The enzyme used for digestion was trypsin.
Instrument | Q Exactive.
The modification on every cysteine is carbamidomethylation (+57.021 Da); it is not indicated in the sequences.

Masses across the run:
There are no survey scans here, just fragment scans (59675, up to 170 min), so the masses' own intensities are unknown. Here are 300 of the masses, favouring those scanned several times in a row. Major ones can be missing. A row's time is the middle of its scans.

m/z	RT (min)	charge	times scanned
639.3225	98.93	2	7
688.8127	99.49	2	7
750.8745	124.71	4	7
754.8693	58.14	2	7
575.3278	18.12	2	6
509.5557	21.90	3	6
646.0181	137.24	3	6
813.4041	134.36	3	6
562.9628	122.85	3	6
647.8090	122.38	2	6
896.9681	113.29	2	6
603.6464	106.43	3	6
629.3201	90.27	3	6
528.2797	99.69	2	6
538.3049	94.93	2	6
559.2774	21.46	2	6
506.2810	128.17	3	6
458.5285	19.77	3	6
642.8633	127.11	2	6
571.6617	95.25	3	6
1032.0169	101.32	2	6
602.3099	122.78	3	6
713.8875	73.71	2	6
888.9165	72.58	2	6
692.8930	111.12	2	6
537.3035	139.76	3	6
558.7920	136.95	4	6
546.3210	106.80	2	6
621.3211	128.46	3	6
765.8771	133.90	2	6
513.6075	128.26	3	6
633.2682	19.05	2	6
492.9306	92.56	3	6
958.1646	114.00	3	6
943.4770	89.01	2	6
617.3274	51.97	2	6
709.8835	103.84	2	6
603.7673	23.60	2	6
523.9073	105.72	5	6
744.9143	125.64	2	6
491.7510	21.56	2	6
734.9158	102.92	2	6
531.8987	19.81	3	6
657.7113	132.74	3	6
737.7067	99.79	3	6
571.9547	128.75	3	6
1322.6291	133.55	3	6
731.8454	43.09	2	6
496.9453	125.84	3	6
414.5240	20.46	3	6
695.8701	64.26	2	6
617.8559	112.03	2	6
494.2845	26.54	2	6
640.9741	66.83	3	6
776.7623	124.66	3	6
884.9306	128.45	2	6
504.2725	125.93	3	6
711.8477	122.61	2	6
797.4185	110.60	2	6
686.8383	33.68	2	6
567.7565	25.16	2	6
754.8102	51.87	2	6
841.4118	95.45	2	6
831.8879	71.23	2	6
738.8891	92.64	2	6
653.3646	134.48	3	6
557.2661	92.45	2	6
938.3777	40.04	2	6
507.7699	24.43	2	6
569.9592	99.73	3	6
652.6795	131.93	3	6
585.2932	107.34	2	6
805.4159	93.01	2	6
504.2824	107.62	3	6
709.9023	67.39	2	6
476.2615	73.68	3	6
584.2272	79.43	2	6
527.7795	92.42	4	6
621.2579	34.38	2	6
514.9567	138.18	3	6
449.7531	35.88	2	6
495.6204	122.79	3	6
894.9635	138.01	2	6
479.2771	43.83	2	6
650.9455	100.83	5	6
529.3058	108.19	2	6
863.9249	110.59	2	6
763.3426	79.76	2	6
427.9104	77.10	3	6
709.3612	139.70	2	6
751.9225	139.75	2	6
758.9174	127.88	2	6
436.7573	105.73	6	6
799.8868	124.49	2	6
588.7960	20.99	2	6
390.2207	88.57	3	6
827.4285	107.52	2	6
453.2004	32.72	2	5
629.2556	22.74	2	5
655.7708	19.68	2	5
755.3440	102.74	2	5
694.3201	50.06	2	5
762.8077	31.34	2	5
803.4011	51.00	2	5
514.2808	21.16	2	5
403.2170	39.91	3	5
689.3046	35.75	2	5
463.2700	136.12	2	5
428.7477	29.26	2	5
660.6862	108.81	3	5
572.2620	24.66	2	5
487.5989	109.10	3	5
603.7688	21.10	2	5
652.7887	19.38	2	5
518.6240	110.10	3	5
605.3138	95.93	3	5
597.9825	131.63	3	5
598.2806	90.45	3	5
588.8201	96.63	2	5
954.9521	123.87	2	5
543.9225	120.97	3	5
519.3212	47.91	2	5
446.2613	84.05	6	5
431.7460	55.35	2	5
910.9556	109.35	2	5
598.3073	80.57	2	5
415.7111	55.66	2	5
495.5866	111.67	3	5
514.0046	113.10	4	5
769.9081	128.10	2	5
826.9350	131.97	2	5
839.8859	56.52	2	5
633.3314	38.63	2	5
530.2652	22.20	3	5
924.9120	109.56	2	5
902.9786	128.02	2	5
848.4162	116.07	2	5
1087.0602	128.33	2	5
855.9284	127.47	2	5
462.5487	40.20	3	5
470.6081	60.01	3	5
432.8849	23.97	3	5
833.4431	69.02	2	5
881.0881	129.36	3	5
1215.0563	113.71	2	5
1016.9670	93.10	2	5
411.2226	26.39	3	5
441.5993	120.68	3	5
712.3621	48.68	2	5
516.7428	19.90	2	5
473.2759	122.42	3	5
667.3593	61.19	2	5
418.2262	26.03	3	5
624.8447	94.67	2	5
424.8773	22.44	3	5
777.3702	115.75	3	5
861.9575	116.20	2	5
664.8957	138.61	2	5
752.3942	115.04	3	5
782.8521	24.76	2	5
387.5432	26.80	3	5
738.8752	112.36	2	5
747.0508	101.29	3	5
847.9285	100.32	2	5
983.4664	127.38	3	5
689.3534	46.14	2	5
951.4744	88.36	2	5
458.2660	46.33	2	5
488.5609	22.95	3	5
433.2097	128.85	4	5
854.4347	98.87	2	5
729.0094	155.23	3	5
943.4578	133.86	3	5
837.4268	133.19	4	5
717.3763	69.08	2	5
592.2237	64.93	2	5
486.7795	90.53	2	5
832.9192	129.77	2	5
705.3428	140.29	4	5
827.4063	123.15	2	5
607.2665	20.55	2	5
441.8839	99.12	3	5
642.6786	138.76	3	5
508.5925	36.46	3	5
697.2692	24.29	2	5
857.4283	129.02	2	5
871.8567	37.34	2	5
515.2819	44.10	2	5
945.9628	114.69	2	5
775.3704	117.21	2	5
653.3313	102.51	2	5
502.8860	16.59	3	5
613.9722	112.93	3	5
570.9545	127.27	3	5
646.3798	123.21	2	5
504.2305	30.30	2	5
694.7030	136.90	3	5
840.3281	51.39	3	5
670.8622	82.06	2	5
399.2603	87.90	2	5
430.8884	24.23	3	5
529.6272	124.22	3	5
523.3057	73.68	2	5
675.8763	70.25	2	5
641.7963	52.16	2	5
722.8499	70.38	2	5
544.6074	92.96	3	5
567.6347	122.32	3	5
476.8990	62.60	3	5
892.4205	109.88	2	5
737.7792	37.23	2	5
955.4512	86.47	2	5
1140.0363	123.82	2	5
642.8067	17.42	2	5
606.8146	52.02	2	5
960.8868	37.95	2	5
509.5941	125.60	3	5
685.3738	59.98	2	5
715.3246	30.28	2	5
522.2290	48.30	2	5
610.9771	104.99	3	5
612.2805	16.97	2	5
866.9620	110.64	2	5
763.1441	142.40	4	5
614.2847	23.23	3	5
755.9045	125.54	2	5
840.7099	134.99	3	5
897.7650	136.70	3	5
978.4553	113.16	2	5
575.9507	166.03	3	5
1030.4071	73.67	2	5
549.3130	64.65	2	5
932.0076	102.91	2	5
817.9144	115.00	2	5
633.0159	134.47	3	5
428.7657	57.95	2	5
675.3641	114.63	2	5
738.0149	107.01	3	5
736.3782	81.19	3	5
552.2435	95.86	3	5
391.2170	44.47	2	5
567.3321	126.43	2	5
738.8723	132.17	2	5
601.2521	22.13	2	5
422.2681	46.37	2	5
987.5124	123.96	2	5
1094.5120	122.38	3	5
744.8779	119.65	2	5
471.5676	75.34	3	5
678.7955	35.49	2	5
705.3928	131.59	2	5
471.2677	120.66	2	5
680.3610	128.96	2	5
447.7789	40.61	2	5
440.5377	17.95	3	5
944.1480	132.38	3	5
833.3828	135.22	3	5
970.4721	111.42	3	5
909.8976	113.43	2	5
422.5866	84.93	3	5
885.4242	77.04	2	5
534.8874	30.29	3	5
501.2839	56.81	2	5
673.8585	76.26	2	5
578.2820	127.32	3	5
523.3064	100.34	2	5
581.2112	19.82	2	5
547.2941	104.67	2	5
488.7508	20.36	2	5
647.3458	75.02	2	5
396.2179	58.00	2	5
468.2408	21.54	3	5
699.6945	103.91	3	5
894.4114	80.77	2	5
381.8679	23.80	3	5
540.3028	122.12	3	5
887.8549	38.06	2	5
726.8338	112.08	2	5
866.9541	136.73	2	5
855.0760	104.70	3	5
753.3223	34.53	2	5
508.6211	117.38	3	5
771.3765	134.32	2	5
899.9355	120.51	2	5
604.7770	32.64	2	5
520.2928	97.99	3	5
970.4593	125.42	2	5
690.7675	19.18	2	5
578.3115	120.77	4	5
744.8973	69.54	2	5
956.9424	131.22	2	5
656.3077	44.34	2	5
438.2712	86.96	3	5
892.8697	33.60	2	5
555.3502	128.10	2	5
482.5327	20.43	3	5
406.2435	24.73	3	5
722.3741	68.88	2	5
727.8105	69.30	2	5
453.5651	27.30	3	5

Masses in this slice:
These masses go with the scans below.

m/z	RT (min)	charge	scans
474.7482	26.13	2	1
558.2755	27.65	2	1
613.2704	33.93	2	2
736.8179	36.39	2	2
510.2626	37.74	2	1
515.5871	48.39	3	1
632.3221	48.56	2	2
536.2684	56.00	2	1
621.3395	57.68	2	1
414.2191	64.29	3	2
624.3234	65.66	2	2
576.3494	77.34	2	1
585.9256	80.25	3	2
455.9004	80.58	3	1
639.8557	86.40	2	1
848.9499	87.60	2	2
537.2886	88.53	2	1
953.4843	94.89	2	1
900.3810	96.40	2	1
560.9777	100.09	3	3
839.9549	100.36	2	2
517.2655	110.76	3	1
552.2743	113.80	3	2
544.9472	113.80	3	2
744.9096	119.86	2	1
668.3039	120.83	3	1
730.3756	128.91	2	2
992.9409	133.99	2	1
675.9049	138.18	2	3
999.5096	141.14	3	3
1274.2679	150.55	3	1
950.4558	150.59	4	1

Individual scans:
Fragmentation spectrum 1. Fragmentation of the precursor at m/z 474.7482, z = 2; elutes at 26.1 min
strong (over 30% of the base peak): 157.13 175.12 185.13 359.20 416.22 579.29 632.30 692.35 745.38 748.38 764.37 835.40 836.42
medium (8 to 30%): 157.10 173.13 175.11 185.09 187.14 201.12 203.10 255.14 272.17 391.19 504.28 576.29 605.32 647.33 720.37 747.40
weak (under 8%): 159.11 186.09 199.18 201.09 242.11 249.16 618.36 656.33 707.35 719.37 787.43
Proposed peptides: {"IAGQYGSPR": "99%"}
Assignments:
157.10  int SP-CO
157.13  a2
175.12  y1
185.09  int SP
185.13  b2
186.09  int GQ
242.11  int GSP
255.14  y2-NH3
272.17  y2
359.20  y3
416.22  y4
579.29  y5
707.35  y6
764.37  y7
835.40  y8

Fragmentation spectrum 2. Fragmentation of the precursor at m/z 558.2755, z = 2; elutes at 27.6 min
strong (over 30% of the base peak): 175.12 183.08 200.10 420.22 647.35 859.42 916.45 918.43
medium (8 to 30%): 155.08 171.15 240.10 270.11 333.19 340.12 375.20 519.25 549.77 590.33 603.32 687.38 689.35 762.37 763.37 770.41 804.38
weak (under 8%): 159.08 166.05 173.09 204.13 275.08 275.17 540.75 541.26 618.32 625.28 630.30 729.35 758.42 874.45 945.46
Proposed peptides: {"AQGPDGGLSASR": "99%"}
Assignments:
155.08  int GP
159.08  int SA
175.12  y1
183.08  b2-NH3
200.10  b2
240.10  b3-NH3
270.11  int GPD
333.19  y3
420.22  y4
590.33  y6
647.35  y7
762.37  y8
859.42  y9
916.45  y10

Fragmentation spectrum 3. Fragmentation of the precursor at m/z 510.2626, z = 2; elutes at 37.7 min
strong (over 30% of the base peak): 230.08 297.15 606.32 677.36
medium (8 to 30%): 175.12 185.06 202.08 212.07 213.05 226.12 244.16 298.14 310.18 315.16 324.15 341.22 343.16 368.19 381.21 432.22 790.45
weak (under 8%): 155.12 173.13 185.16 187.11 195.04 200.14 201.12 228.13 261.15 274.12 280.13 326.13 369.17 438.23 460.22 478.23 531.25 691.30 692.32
Proposed peptides: {"DNIAPQAYK": "85%"}
Assignments:
200.14  int NI-CO
202.08  a2
212.07  b2-H2O
213.05  b2-NH3
226.12  int PQ
228.13  int NI
230.08  b2
297.15  int APQ
310.18  y2
315.16  a3
326.13  b3-NH3
343.16  b3
368.19  int APQA
381.21  y3
460.22  int PQAY
606.32  y5
677.36  y6
790.45  y7

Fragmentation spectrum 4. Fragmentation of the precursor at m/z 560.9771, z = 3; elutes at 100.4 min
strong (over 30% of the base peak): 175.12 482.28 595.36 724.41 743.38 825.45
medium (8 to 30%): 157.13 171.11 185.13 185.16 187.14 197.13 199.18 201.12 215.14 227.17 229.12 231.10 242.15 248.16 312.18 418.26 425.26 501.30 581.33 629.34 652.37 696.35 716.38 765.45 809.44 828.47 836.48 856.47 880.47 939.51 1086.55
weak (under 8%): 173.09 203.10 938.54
Proposed peptides: {"LINDNTATALAYGITK at M+2": "90%"}
Assignments:
199.18  a2
201.12  y4-NH3(2+)
227.17  b2
248.16  y2
418.26  y4
581.33  y5
652.37  y6
765.45  y7
836.48  y8

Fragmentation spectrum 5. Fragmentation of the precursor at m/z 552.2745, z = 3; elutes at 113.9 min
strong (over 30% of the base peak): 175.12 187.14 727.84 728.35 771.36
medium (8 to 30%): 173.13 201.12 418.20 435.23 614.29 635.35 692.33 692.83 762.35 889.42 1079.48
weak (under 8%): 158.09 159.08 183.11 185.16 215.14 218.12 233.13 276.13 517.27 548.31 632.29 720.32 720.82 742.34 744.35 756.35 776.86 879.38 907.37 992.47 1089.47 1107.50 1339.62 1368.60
Proposed peptides: {"ISASSIYFESLPYR with a sodium ion in place of a proton (+21.982 Da); the site is not settled": "90%"}
Assignments:
158.09  y1-NH3
159.08  int SA
173.13  a2
175.12  y1
183.11  b2-H2O
201.12  b2
218.12  y3(2+)
418.20  y3-NH3
435.23  y3
548.31  y4
635.35  y5
692.33  y11(2+)
692.83  y11(2+) M+1
727.84  y12(2+)
728.35  y12(2+) M+1
762.35  y13-H2O(2+)
771.36  y13(2+)
1079.48  y8-NH3
1089.47  b10-H2O

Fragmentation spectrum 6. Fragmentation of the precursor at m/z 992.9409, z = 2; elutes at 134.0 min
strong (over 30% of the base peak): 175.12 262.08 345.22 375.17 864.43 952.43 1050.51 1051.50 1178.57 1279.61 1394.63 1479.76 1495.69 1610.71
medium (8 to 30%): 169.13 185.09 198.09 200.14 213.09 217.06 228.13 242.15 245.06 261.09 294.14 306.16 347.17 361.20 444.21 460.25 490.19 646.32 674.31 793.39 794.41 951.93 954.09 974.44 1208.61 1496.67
Proposed peptides: {"M[Oxidation]NIDTDTQWAFWD[Methyl]GVR": "60%", "M[Oxidation]NIDTDTQWAFWDGVR[Methyl]": "5%"}
Assignments, assuming the first:
175.12  y1
198.09  b2-CH4SO
200.14  int NI-CO
228.13  int NI
245.06  b2-NH3
262.08  b2
347.17  a3
375.17  b3
460.25  y4
490.19  b4
646.32  y5
793.39  y6
864.43  y7
1050.51  y8
1051.50  y8 M+1
1178.57  y9
1279.61  y10
1394.63  y11
1495.69  y12
1610.71  y13

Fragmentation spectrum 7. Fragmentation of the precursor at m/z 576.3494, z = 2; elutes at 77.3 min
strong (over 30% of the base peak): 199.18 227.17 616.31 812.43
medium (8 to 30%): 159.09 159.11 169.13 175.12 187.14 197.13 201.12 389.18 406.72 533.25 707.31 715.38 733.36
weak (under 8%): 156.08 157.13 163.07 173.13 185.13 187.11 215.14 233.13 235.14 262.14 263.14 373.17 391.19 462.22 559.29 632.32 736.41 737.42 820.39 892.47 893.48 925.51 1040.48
Proposed peptides: {"ILLPVGGAGAQR": "99%"}
Assignments:
169.13  int PV-CO
175.12  y1
197.13  int PV
199.18  a2
227.17  b2
406.72  y9(2+)
559.29  y6
616.31  y7
715.38  y8
812.43  y9
925.51  y10

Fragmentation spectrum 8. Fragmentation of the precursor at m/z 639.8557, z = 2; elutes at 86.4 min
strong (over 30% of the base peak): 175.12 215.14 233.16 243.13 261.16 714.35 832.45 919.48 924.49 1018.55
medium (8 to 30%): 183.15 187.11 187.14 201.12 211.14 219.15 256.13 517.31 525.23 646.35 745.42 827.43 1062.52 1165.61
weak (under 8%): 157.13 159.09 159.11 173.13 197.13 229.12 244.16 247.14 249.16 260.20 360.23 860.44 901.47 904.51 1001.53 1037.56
Proposed peptides: {"IFVSSVEQTIR": "75%"}
Assignments:
159.11  int VS-CO
175.12  y1
187.11  int VS
187.14  int TI-CO
197.13  int TI-H2O
201.12  int VE-CO
215.14  int TI
219.15  int FV-CO
229.12  int VE
233.16  a2
247.14  int FV
261.16  b2
360.23  b3
517.31  y4
646.35  y5
745.42  y6
832.45  y7
901.47  y8-H2O
919.48  y8
1001.53  y9-NH3
1018.55  y9
1165.61  y10

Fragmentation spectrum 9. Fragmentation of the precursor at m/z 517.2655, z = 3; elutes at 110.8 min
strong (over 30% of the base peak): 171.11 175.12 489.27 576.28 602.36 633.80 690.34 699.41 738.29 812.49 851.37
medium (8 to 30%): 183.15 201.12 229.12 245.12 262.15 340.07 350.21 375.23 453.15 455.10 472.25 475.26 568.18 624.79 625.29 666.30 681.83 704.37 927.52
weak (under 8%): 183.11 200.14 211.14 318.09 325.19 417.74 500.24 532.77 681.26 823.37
Proposed peptides: {"GIVDSEDLPLNISR and a sodium ion in place of a proton (+21.982 Da), position not fixed by the fragments": "90%"}
Assignments:
171.11  b2
175.12  y1
183.11  int IS-H2O
183.15  int LP-CO
201.12  int IS
211.14  int LP
229.12  int DL
245.12  y2-NH3
262.15  y2
325.19  int PLN
350.21  y6(2+)
375.23  y3
453.15  int VDSE[Cation:Na]
472.25  y4-NH3
489.27  y4
602.36  y5
681.83  y12-NH3(2+)
690.34  y12(2+)
699.41  y6
738.29  b7
812.49  y7
823.37  a8
851.37  b8
927.52  y8

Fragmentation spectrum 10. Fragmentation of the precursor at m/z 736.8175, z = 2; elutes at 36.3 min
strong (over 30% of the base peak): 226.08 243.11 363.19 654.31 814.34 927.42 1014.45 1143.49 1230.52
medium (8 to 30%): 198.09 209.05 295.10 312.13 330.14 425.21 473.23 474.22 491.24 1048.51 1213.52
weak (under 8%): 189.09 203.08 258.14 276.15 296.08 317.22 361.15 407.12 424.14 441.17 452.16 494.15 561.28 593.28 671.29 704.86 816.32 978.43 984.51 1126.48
Proposed peptides: {"NQSESLCYQSEK": "99%"}
Assignments:
226.08  b2-NH3
243.11  b2
258.14  y2-H2O
276.15  y2
312.13  b3-H2O
330.14  b3
363.19  y3
441.17  b4-H2O
452.16  int CYQ
473.23  y4-H2O
474.22  y4-NH3
491.24  y4
654.31  y5
814.34  y6
927.42  y7
1014.45  y8
1126.48  y9-NH3
1143.49  y9
1230.52  y10

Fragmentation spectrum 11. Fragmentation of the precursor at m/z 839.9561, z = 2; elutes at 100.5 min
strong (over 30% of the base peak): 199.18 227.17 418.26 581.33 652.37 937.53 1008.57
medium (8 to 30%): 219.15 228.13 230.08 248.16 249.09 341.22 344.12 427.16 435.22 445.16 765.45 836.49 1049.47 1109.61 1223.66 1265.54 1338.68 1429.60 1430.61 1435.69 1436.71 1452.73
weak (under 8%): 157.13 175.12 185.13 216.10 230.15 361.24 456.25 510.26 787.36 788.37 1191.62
Proposed peptides: {"LINDNTATALAYGITK": "99%"}
Assignments:
157.13  int AL-CO
185.13  int AL
199.18  a2
216.10  int NT
227.17  b2
228.13  int IN
230.08  int ND
230.15  y2-H2O
248.16  y2
341.22  b3
344.12  int NDN
361.24  y3
418.26  y4
445.16  int NDNT
456.25  b4
581.33  y5
652.37  y6
765.45  y7
836.49  y8
937.53  y9
1008.57  y10
1109.61  y11
1223.66  y12
1338.68  y13
1435.69  y14-NH3
1452.73  y14

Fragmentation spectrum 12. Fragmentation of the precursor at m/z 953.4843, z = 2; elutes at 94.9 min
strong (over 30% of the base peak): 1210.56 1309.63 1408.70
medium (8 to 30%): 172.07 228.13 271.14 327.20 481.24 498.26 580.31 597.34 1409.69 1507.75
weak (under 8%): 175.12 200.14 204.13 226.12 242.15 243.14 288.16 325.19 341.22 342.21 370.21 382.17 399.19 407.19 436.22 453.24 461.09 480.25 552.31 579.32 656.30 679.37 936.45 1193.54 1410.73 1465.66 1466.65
Proposed peptides: {"GNVQVVVPNLTESYGSSR": "90%"}
Assignments:
172.07  b2
175.12  y1
200.14  int VQ-CO
228.13  int VQ
243.14  a3
271.14  b3
325.19  int PNL
327.20  int VQV
382.17  b4-NH3
399.19  b4
480.25  b5-H2O
481.24  b5-NH3
498.26  b5
579.32  b6-H2O
580.31  b6-NH3
597.34  b6
656.30  y6
679.37  b7-NH3
1193.54  y11-NH3
1210.56  y11
1309.63  y12
1408.70  y13
1507.75  y14

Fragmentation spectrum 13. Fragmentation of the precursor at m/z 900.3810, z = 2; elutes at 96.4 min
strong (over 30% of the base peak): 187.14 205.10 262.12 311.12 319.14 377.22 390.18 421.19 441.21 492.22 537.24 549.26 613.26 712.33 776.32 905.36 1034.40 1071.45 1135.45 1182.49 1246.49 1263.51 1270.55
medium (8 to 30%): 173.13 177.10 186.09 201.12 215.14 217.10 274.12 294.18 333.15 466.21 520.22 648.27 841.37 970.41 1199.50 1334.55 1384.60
Proposed peptides: {"FGFNAQTEEYGDM[Oxidation]FK": "99%"}
Assignments:
177.10  a2
186.09  int NA
205.10  b2
262.12  int FN
294.18  y2
319.14  int GFN
333.15  int FNA
377.22  y3-CH4SO
390.18  int GFNA
441.21  y3
466.21  b4
520.22  b5-NH3
537.24  b5
549.26  y5-CH4SO
613.26  y5
648.27  b6-NH3
712.33  y6-CH4SO
776.32  y6
841.37  y7-CH4SO
905.36  y7
970.41  y8-CH4SO
1034.40  y8
1071.45  y9-CH4SO
1135.45  y9
1246.49  y10-NH3
1263.51  y10
1270.55  y11-CH4SO
1334.55  y11
1384.60  y12-CH4SO

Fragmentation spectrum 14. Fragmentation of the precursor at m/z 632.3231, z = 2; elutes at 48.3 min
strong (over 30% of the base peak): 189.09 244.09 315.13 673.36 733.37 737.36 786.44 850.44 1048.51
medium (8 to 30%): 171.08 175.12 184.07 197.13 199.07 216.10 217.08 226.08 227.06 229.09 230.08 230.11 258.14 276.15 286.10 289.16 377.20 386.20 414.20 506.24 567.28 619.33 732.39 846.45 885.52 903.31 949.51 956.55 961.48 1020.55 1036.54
Proposed peptides: {"DQAVLSQTM[Oxidation]VR": "99%"}
Assignments:
175.12  y1
216.10  a2
226.08  b2-H2O
227.06  b2-NH3
230.11  int QT
244.09  b2
315.13  b3
386.20  a4
414.20  b4
673.36  y6-CH4SO
737.36  y6
786.44  y7-CH4SO
850.44  y7
885.52  y8-CH4SO
949.51  y8
956.55  y9-CH4SO
1020.55  y9

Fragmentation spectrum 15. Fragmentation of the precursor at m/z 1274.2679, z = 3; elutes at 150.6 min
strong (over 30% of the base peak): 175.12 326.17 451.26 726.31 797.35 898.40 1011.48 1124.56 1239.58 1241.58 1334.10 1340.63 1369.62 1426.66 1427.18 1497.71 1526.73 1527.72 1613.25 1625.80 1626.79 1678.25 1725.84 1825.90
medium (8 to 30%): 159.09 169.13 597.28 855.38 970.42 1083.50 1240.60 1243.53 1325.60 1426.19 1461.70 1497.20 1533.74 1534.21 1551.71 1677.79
Proposed peptides: {"GVDPVECAAAIAGESSTATWTVVWTDLLTACDLYR + a sodium ion in place of a proton (+21.982 Da) (site open)": "90%"}
Assignments:
159.09  immonium W
175.12  y1
326.17  int PVE
451.26  y3
597.28  b6
726.31  y5
797.35  y6
898.40  y7
970.42  b10
1011.48  y8
1083.50  b11
1124.56  y9
1239.58  y10
1325.60  y23-NH3(2+)
1334.10  y23(2+)
1340.63  y11
1369.62  y24(2+)
1426.19  y25(2+)
1461.70  y26(2+)
1497.20  y27(2+)
1526.73  y12
1527.72  y12 M+1
1625.80  y13
1626.79  y13 M+1
1825.90  y15

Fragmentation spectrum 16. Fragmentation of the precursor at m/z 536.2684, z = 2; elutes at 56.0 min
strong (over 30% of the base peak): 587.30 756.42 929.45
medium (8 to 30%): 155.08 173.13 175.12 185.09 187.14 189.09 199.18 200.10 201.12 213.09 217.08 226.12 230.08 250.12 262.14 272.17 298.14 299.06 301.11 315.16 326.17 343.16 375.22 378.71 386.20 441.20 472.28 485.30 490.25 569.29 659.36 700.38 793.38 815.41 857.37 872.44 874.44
Proposed peptides: {"AAGGDLPDIDK": "99%"}
Assignments:
185.09  int PD-CO
200.10  b3
213.09  int PD
230.08  int GGD
262.14  y2
301.11  int AGGD
326.17  int DLP
343.16  int GGDL
375.22  y3
441.20  int DLPD
490.25  y4
569.29  y5-H2O
587.30  y5
700.38  y6
815.41  y7
872.44  y8
929.45  y9

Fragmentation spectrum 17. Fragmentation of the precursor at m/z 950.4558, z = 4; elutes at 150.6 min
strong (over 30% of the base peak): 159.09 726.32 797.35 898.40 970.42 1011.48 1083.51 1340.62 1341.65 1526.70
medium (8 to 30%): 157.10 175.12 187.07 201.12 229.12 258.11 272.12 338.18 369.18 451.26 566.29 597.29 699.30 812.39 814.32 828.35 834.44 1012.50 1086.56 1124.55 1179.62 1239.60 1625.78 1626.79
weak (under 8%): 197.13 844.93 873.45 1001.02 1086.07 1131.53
Relative to scan 15, this peptide measures about 21.99 Da lighter. The peaks in common include scan 15's y5, y6, y7, y8, y9, y10, y12 and y13.
Proposed peptides: {"GVDPVECAAAIAGESSTATWTVVWTDLLTACDLYR": "99%"}
Assignments:
157.10  b2
159.09  immonium W
175.12  y1
187.07  int GE
197.13  int PV
201.12  int TV
229.12  int VE
258.11  int AGE
272.12  b3
338.18  y2
369.18  b4
451.26  y3
566.29  y4
597.29  b6
726.32  y5
797.35  y6
828.35  b8
898.40  y7
970.42  b10
1011.48  y8
1083.51  b11
1124.55  y9
1239.60  y10
1340.62  b14
1526.70  y12
1625.78  y13
1626.79  y13 M+1

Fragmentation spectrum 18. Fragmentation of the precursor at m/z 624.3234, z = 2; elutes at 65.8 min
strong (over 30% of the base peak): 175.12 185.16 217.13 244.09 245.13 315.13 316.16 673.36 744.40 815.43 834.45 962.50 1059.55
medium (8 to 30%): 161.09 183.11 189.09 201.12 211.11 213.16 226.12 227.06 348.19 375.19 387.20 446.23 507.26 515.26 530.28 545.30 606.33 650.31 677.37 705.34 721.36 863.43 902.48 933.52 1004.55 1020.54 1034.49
Compared with scan 14, this peptide measures about 16.00 Da lighter. The peaks in common include that scan's b2, b3 and y1. Shifted by that mass: scan 14's y6 to 721.36, y7 to 834.45, y8 to 933.52, y9 to 1004.55.
Proposed peptides: {"DQAVLSQTMVR": "95%"}
Assignments:
175.12  y1
227.06  b2-NH3
244.09  b2
315.13  b3
721.36  y6
834.45  y7
933.52  y8
1004.55  y9
Likely co-fragmented peptide: STPFAAQVAAER [z=2] - b2 189.09, y3 375.19, y4 446.23, y5 545.30, y6 673.36, y7 744.40, y8 815.43, y9 962.50, y10 1059.55

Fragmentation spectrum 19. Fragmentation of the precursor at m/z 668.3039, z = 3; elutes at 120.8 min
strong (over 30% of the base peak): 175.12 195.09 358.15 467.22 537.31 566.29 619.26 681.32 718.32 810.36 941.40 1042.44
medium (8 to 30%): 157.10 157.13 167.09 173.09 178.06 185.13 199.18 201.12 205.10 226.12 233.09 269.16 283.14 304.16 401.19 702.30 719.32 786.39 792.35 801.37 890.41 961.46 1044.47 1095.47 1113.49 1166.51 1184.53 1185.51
Proposed peptides: unknown

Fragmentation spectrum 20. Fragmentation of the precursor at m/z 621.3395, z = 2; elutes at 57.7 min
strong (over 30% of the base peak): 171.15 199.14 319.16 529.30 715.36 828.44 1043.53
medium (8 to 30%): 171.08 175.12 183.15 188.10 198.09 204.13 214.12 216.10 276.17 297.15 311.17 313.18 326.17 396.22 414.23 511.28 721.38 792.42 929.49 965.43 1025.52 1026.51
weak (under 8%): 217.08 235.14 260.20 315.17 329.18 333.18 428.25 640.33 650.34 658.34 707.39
Proposed peptides: {"VVNTLGEPIDGK": "99%"}
Assignments:
171.15  a2
188.10  int NT-CO
198.09  int NT-H2O
199.14  b2
204.13  y2
214.12  int VN
216.10  int NT
297.15  int VNT-H2O
313.18  b3
315.17  int VNT
319.16  y3
326.17  int PID
396.22  b4-H2O
414.23  b4
428.25  int VNTL
511.28  y5-H2O
529.30  y5
640.33  y6-H2O
658.34  y6
715.36  y7
792.42  b8-H2O
828.44  y8
929.49  y9
1025.52  y10-H2O
1026.51  y10-NH3
1043.53  y10

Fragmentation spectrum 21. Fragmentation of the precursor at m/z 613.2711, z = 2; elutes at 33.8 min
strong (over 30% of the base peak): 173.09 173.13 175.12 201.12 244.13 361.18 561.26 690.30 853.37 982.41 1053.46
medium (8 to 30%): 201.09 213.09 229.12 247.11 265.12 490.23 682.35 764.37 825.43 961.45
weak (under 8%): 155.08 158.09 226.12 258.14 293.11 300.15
Proposed peptides: {"TAAEYEAEADR": "99%"}
Assignments:
155.08  b2-H2O
158.09  y1-NH3
173.09  b2
175.12  y1
201.09  int AE
226.12  b3-H2O
244.13  b3
265.12  int EY-CO
293.11  int EY
361.18  y3
490.23  y4
561.26  y5
690.30  y6
853.37  y7
982.41  y8

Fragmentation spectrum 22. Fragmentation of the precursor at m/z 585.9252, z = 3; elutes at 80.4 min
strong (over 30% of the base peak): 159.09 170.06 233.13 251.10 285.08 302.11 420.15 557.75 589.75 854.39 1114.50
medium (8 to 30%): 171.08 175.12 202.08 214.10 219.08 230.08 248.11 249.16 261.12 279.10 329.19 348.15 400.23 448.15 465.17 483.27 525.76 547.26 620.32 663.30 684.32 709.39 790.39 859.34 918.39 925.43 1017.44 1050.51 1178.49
Proposed peptides: {"WDYLPYSM[Oxidation]HM[Oxidation]AGPR": "99%"}
Assignments:
159.09  immonium W
175.12  y1
302.11  b2
329.19  y3
348.15  int PYS
400.23  y4
465.17  b3
483.27  y5-CH4SO
547.26  y5
557.75  y10-CH4SO(2+)
589.75  y10(2+)
620.32  y6-CH4SO
684.32  y6
854.39  y8-CH4SO
918.39  y8
1017.44  y9-CH4SO
1114.50  y10-CH4SO
1178.49  y10

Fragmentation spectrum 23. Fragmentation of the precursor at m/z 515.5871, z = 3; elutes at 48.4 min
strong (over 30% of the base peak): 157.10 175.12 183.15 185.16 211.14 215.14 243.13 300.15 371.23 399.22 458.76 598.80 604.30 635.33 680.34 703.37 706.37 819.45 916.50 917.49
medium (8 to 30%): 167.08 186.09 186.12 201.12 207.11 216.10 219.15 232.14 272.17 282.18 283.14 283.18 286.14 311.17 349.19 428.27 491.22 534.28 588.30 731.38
Proposed peptides: {"GGAYEQLEGPDRPR": "90%"}
Assignments:
175.12  y1
186.09  b3
272.17  y2
349.19  y6(2+)
428.27  y3
534.28  y9(2+)
598.80  y10(2+)
680.34  y11(2+)

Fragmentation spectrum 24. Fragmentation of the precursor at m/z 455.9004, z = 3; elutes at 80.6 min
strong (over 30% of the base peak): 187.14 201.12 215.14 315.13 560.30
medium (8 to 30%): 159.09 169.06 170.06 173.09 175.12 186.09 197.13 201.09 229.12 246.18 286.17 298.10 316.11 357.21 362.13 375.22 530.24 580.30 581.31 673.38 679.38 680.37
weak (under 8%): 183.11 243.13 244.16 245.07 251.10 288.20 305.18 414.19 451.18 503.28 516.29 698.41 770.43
Proposed peptides: unknown

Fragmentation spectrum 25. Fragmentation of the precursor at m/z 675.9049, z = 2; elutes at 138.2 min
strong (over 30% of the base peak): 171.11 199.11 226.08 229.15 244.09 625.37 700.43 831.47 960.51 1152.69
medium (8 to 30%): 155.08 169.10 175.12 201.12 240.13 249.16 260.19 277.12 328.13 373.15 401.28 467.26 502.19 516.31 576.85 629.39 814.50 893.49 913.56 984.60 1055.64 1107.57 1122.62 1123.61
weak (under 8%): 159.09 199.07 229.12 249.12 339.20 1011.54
Proposed peptides: {"TPPAAVQILEAIK": "98%"}
Assignments:
171.11  a2
199.11  b2
240.13  int PAA
260.19  y2
339.20  int PAAV
467.26  int PAAVQ
576.85  y11(2+)
625.37  y12(2+)
814.50  y7
913.56  y8
984.60  y9
1055.64  y10
1152.69  y11

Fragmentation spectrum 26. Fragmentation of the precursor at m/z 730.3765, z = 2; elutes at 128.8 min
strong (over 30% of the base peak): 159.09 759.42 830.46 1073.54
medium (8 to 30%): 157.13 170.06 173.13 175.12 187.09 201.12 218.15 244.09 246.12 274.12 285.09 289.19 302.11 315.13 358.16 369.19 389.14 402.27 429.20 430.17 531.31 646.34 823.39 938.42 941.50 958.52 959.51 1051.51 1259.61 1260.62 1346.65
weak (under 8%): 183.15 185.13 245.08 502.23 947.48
Proposed peptides: {"ISWDQALDEIAAK": "99%"}
Assignments:
157.13  int AL-CO
159.09  immonium W
173.13  a2
185.13  int AL
201.12  b2
218.15  y2
244.09  int DQ
245.08  int DE
246.12  int SW-CO
274.12  int SW
289.19  y3
302.11  int WD
315.13  int DQA
358.16  int LDE
369.19  b3-H2O
389.14  int SWD
402.27  y4
429.20  int ALDE
430.17  int WDQ
502.23  b4
531.31  y5
646.34  y6
759.42  y7
830.46  y8
941.50  y9-NH3
958.52  y9
1073.54  y10
1259.61  y11
1260.62  y11 M+1
1346.65  y12

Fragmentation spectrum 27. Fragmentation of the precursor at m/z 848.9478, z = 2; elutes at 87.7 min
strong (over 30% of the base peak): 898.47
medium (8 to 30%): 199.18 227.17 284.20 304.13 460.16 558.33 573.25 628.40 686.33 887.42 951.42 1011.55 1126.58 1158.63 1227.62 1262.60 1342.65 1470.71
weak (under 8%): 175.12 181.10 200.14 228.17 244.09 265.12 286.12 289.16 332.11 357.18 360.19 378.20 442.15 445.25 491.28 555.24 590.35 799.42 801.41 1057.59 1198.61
Proposed peptides: no reliable match

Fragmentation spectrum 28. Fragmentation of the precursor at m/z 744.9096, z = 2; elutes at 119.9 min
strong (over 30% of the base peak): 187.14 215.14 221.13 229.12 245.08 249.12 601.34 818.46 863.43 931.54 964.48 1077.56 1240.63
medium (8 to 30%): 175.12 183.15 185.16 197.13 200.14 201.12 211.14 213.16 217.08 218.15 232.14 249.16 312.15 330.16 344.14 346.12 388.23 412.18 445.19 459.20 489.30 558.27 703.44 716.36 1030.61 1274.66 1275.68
Proposed peptides: {"LTDEVIDTLTAVAK": "99%"}
Assignments:
187.14  a2
197.13  b2-H2O
200.14  y2-H2O
201.12  y2-NH3
215.14  b2
218.15  y2
312.15  b3-H2O
330.16  b3
344.14  int DEV
346.12  int TDE
445.19  int TDEV
459.20  b4
489.30  y5
558.27  b5
703.44  y7
818.46  y8
931.54  y9
1030.61  y10

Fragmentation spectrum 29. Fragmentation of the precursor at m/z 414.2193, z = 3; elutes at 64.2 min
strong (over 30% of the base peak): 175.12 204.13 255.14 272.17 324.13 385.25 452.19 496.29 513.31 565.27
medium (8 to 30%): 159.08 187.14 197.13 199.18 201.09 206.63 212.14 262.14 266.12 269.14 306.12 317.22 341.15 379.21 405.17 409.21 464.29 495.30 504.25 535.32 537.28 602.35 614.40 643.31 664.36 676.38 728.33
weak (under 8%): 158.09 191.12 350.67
Proposed peptides: {"DAHQLYQIPR": "99%"}
Assignments:
158.09  y1-NH3
159.08  a2
175.12  y1
255.14  y2-NH3
266.12  int HQ
272.17  y2
306.12  b3-H2O
324.13  b3
379.21  int HQL
385.25  y3
452.19  b4
495.30  y4-H2O
496.29  y4-NH3
513.31  y4
537.28  a5
565.27  b5
676.38  y5
728.33  b6

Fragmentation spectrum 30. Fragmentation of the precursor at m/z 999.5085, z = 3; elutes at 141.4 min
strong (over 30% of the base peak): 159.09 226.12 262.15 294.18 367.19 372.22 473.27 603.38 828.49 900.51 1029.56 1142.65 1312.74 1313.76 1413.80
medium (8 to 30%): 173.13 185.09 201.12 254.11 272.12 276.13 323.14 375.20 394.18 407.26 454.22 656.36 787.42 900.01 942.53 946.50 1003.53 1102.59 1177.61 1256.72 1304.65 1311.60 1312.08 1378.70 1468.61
Proposed peptides: {"GHQAPLASLAGVSDWESLNYLSNITPQK": "90%"}
Assignments:
159.09  immonium W
323.14  b3
372.22  y3
394.18  b4
473.27  y4
787.42  y7
900.51  y8
946.50  b10
1003.53  b11
1102.59  b12
1177.61  y10
1304.65  b14

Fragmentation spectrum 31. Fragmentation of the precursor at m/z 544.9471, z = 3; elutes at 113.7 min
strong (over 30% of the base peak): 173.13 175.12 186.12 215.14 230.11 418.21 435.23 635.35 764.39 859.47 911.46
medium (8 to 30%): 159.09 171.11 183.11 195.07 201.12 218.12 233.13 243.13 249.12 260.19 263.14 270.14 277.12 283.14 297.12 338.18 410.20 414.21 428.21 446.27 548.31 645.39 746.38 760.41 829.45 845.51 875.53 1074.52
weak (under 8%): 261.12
Relative to scan 5, the neutral mass is about 21.98 Da lighter. Shared peaks include scan 5's b2, y1, y3, y3(2+), y4 and y5.
Proposed peptides: {"ISASSIYFESLPYR": "99%"}
Assignments:
173.13  a2
175.12  y1
183.11  b2-H2O
201.12  b2
218.12  y3(2+)
233.13  int PY-CO
249.12  int FE-CO
261.12  int PY
277.12  int FE
338.18  y2
418.21  y3-NH3
428.21  b5-H2O
435.23  y3
548.31  y4
635.35  y5
746.38  y6-H2O
764.39  y6
911.46  y7
1074.52  y8

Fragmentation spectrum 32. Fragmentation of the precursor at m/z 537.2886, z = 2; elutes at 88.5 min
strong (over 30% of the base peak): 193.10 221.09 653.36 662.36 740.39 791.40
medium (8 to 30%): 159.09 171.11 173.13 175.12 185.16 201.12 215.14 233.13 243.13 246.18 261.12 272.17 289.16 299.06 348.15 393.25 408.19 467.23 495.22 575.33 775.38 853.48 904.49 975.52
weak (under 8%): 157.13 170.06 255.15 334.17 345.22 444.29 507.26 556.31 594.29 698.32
Proposed peptides: {"GYISPYFVK": "95%"}
Assignments:
173.13  int IS-CO
193.10  a2
201.12  int IS
221.09  b2
233.13  int PY-CO
246.18  y2
261.12  int PY
334.17  b3
348.15  int SPY
393.25  y3
408.19  int PYF
495.22  int SPYF
507.26  int PYFV
556.31  y4
653.36  y5
740.39  y6
853.48  y7

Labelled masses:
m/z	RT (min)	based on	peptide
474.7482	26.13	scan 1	IAGQYGSPR
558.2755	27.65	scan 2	AQGPDGGLSASR
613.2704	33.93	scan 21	TAAEYEAEADR
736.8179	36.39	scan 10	NQSESLCYQSEK
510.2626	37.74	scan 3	DNIAPQAYK
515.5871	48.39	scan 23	GGAYEQLEGPDRPR
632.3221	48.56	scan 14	DQAVLSQTM[Oxidation]VR
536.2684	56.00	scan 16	AAGGDLPDIDK
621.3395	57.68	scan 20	VVNTLGEPIDGK
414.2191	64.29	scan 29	DAHQLYQIPR
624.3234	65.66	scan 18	DQAVLSQTMVR
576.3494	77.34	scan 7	ILLPVGGAGAQR
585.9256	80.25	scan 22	WDYLPYSM[Oxidation]HM[Oxidation]AGPR
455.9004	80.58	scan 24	unassigned
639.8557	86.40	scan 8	IFVSSVEQTIR (uncertain)
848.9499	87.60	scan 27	unassigned
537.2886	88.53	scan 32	GYISPYFVK
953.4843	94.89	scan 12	GNVQVVVPNLTESYGSSR
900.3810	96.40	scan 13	FGFNAQTEEYGDM[Oxidation]FK
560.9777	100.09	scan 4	LINDNTATALAYGITK at M+2
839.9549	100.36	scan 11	LINDNTATALAYGITK
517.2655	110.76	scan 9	GIVDSEDLPLNISR, carrying a sodium ion in place of a proton (+21.982 Da) at an undetermined site
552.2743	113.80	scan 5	ISASSIYFESLPYR plus a sodium ion in place of a proton (+21.982 Da), site not determined
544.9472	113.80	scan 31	ISASSIYFESLPYR
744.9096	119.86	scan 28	LTDEVIDTLTAVAK
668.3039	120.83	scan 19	unassigned
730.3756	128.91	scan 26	ISWDQALDEIAAK
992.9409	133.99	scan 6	M[Oxidation]NIDTDTQWAFWD[Methyl]GVR (uncertain)
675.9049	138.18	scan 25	TPPAAVQILEAIK
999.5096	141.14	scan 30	GHQAPLASLAGVSDWESLNYLSNITPQK
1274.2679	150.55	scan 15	GVDPVECAAAIAGESSTATWTVVWTDLLTACDLYR + a sodium ion in place of a proton (+21.982 Da) (site open)
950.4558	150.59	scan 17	GVDPVECAAAIAGESSTATWTVVWTDLLTACDLYR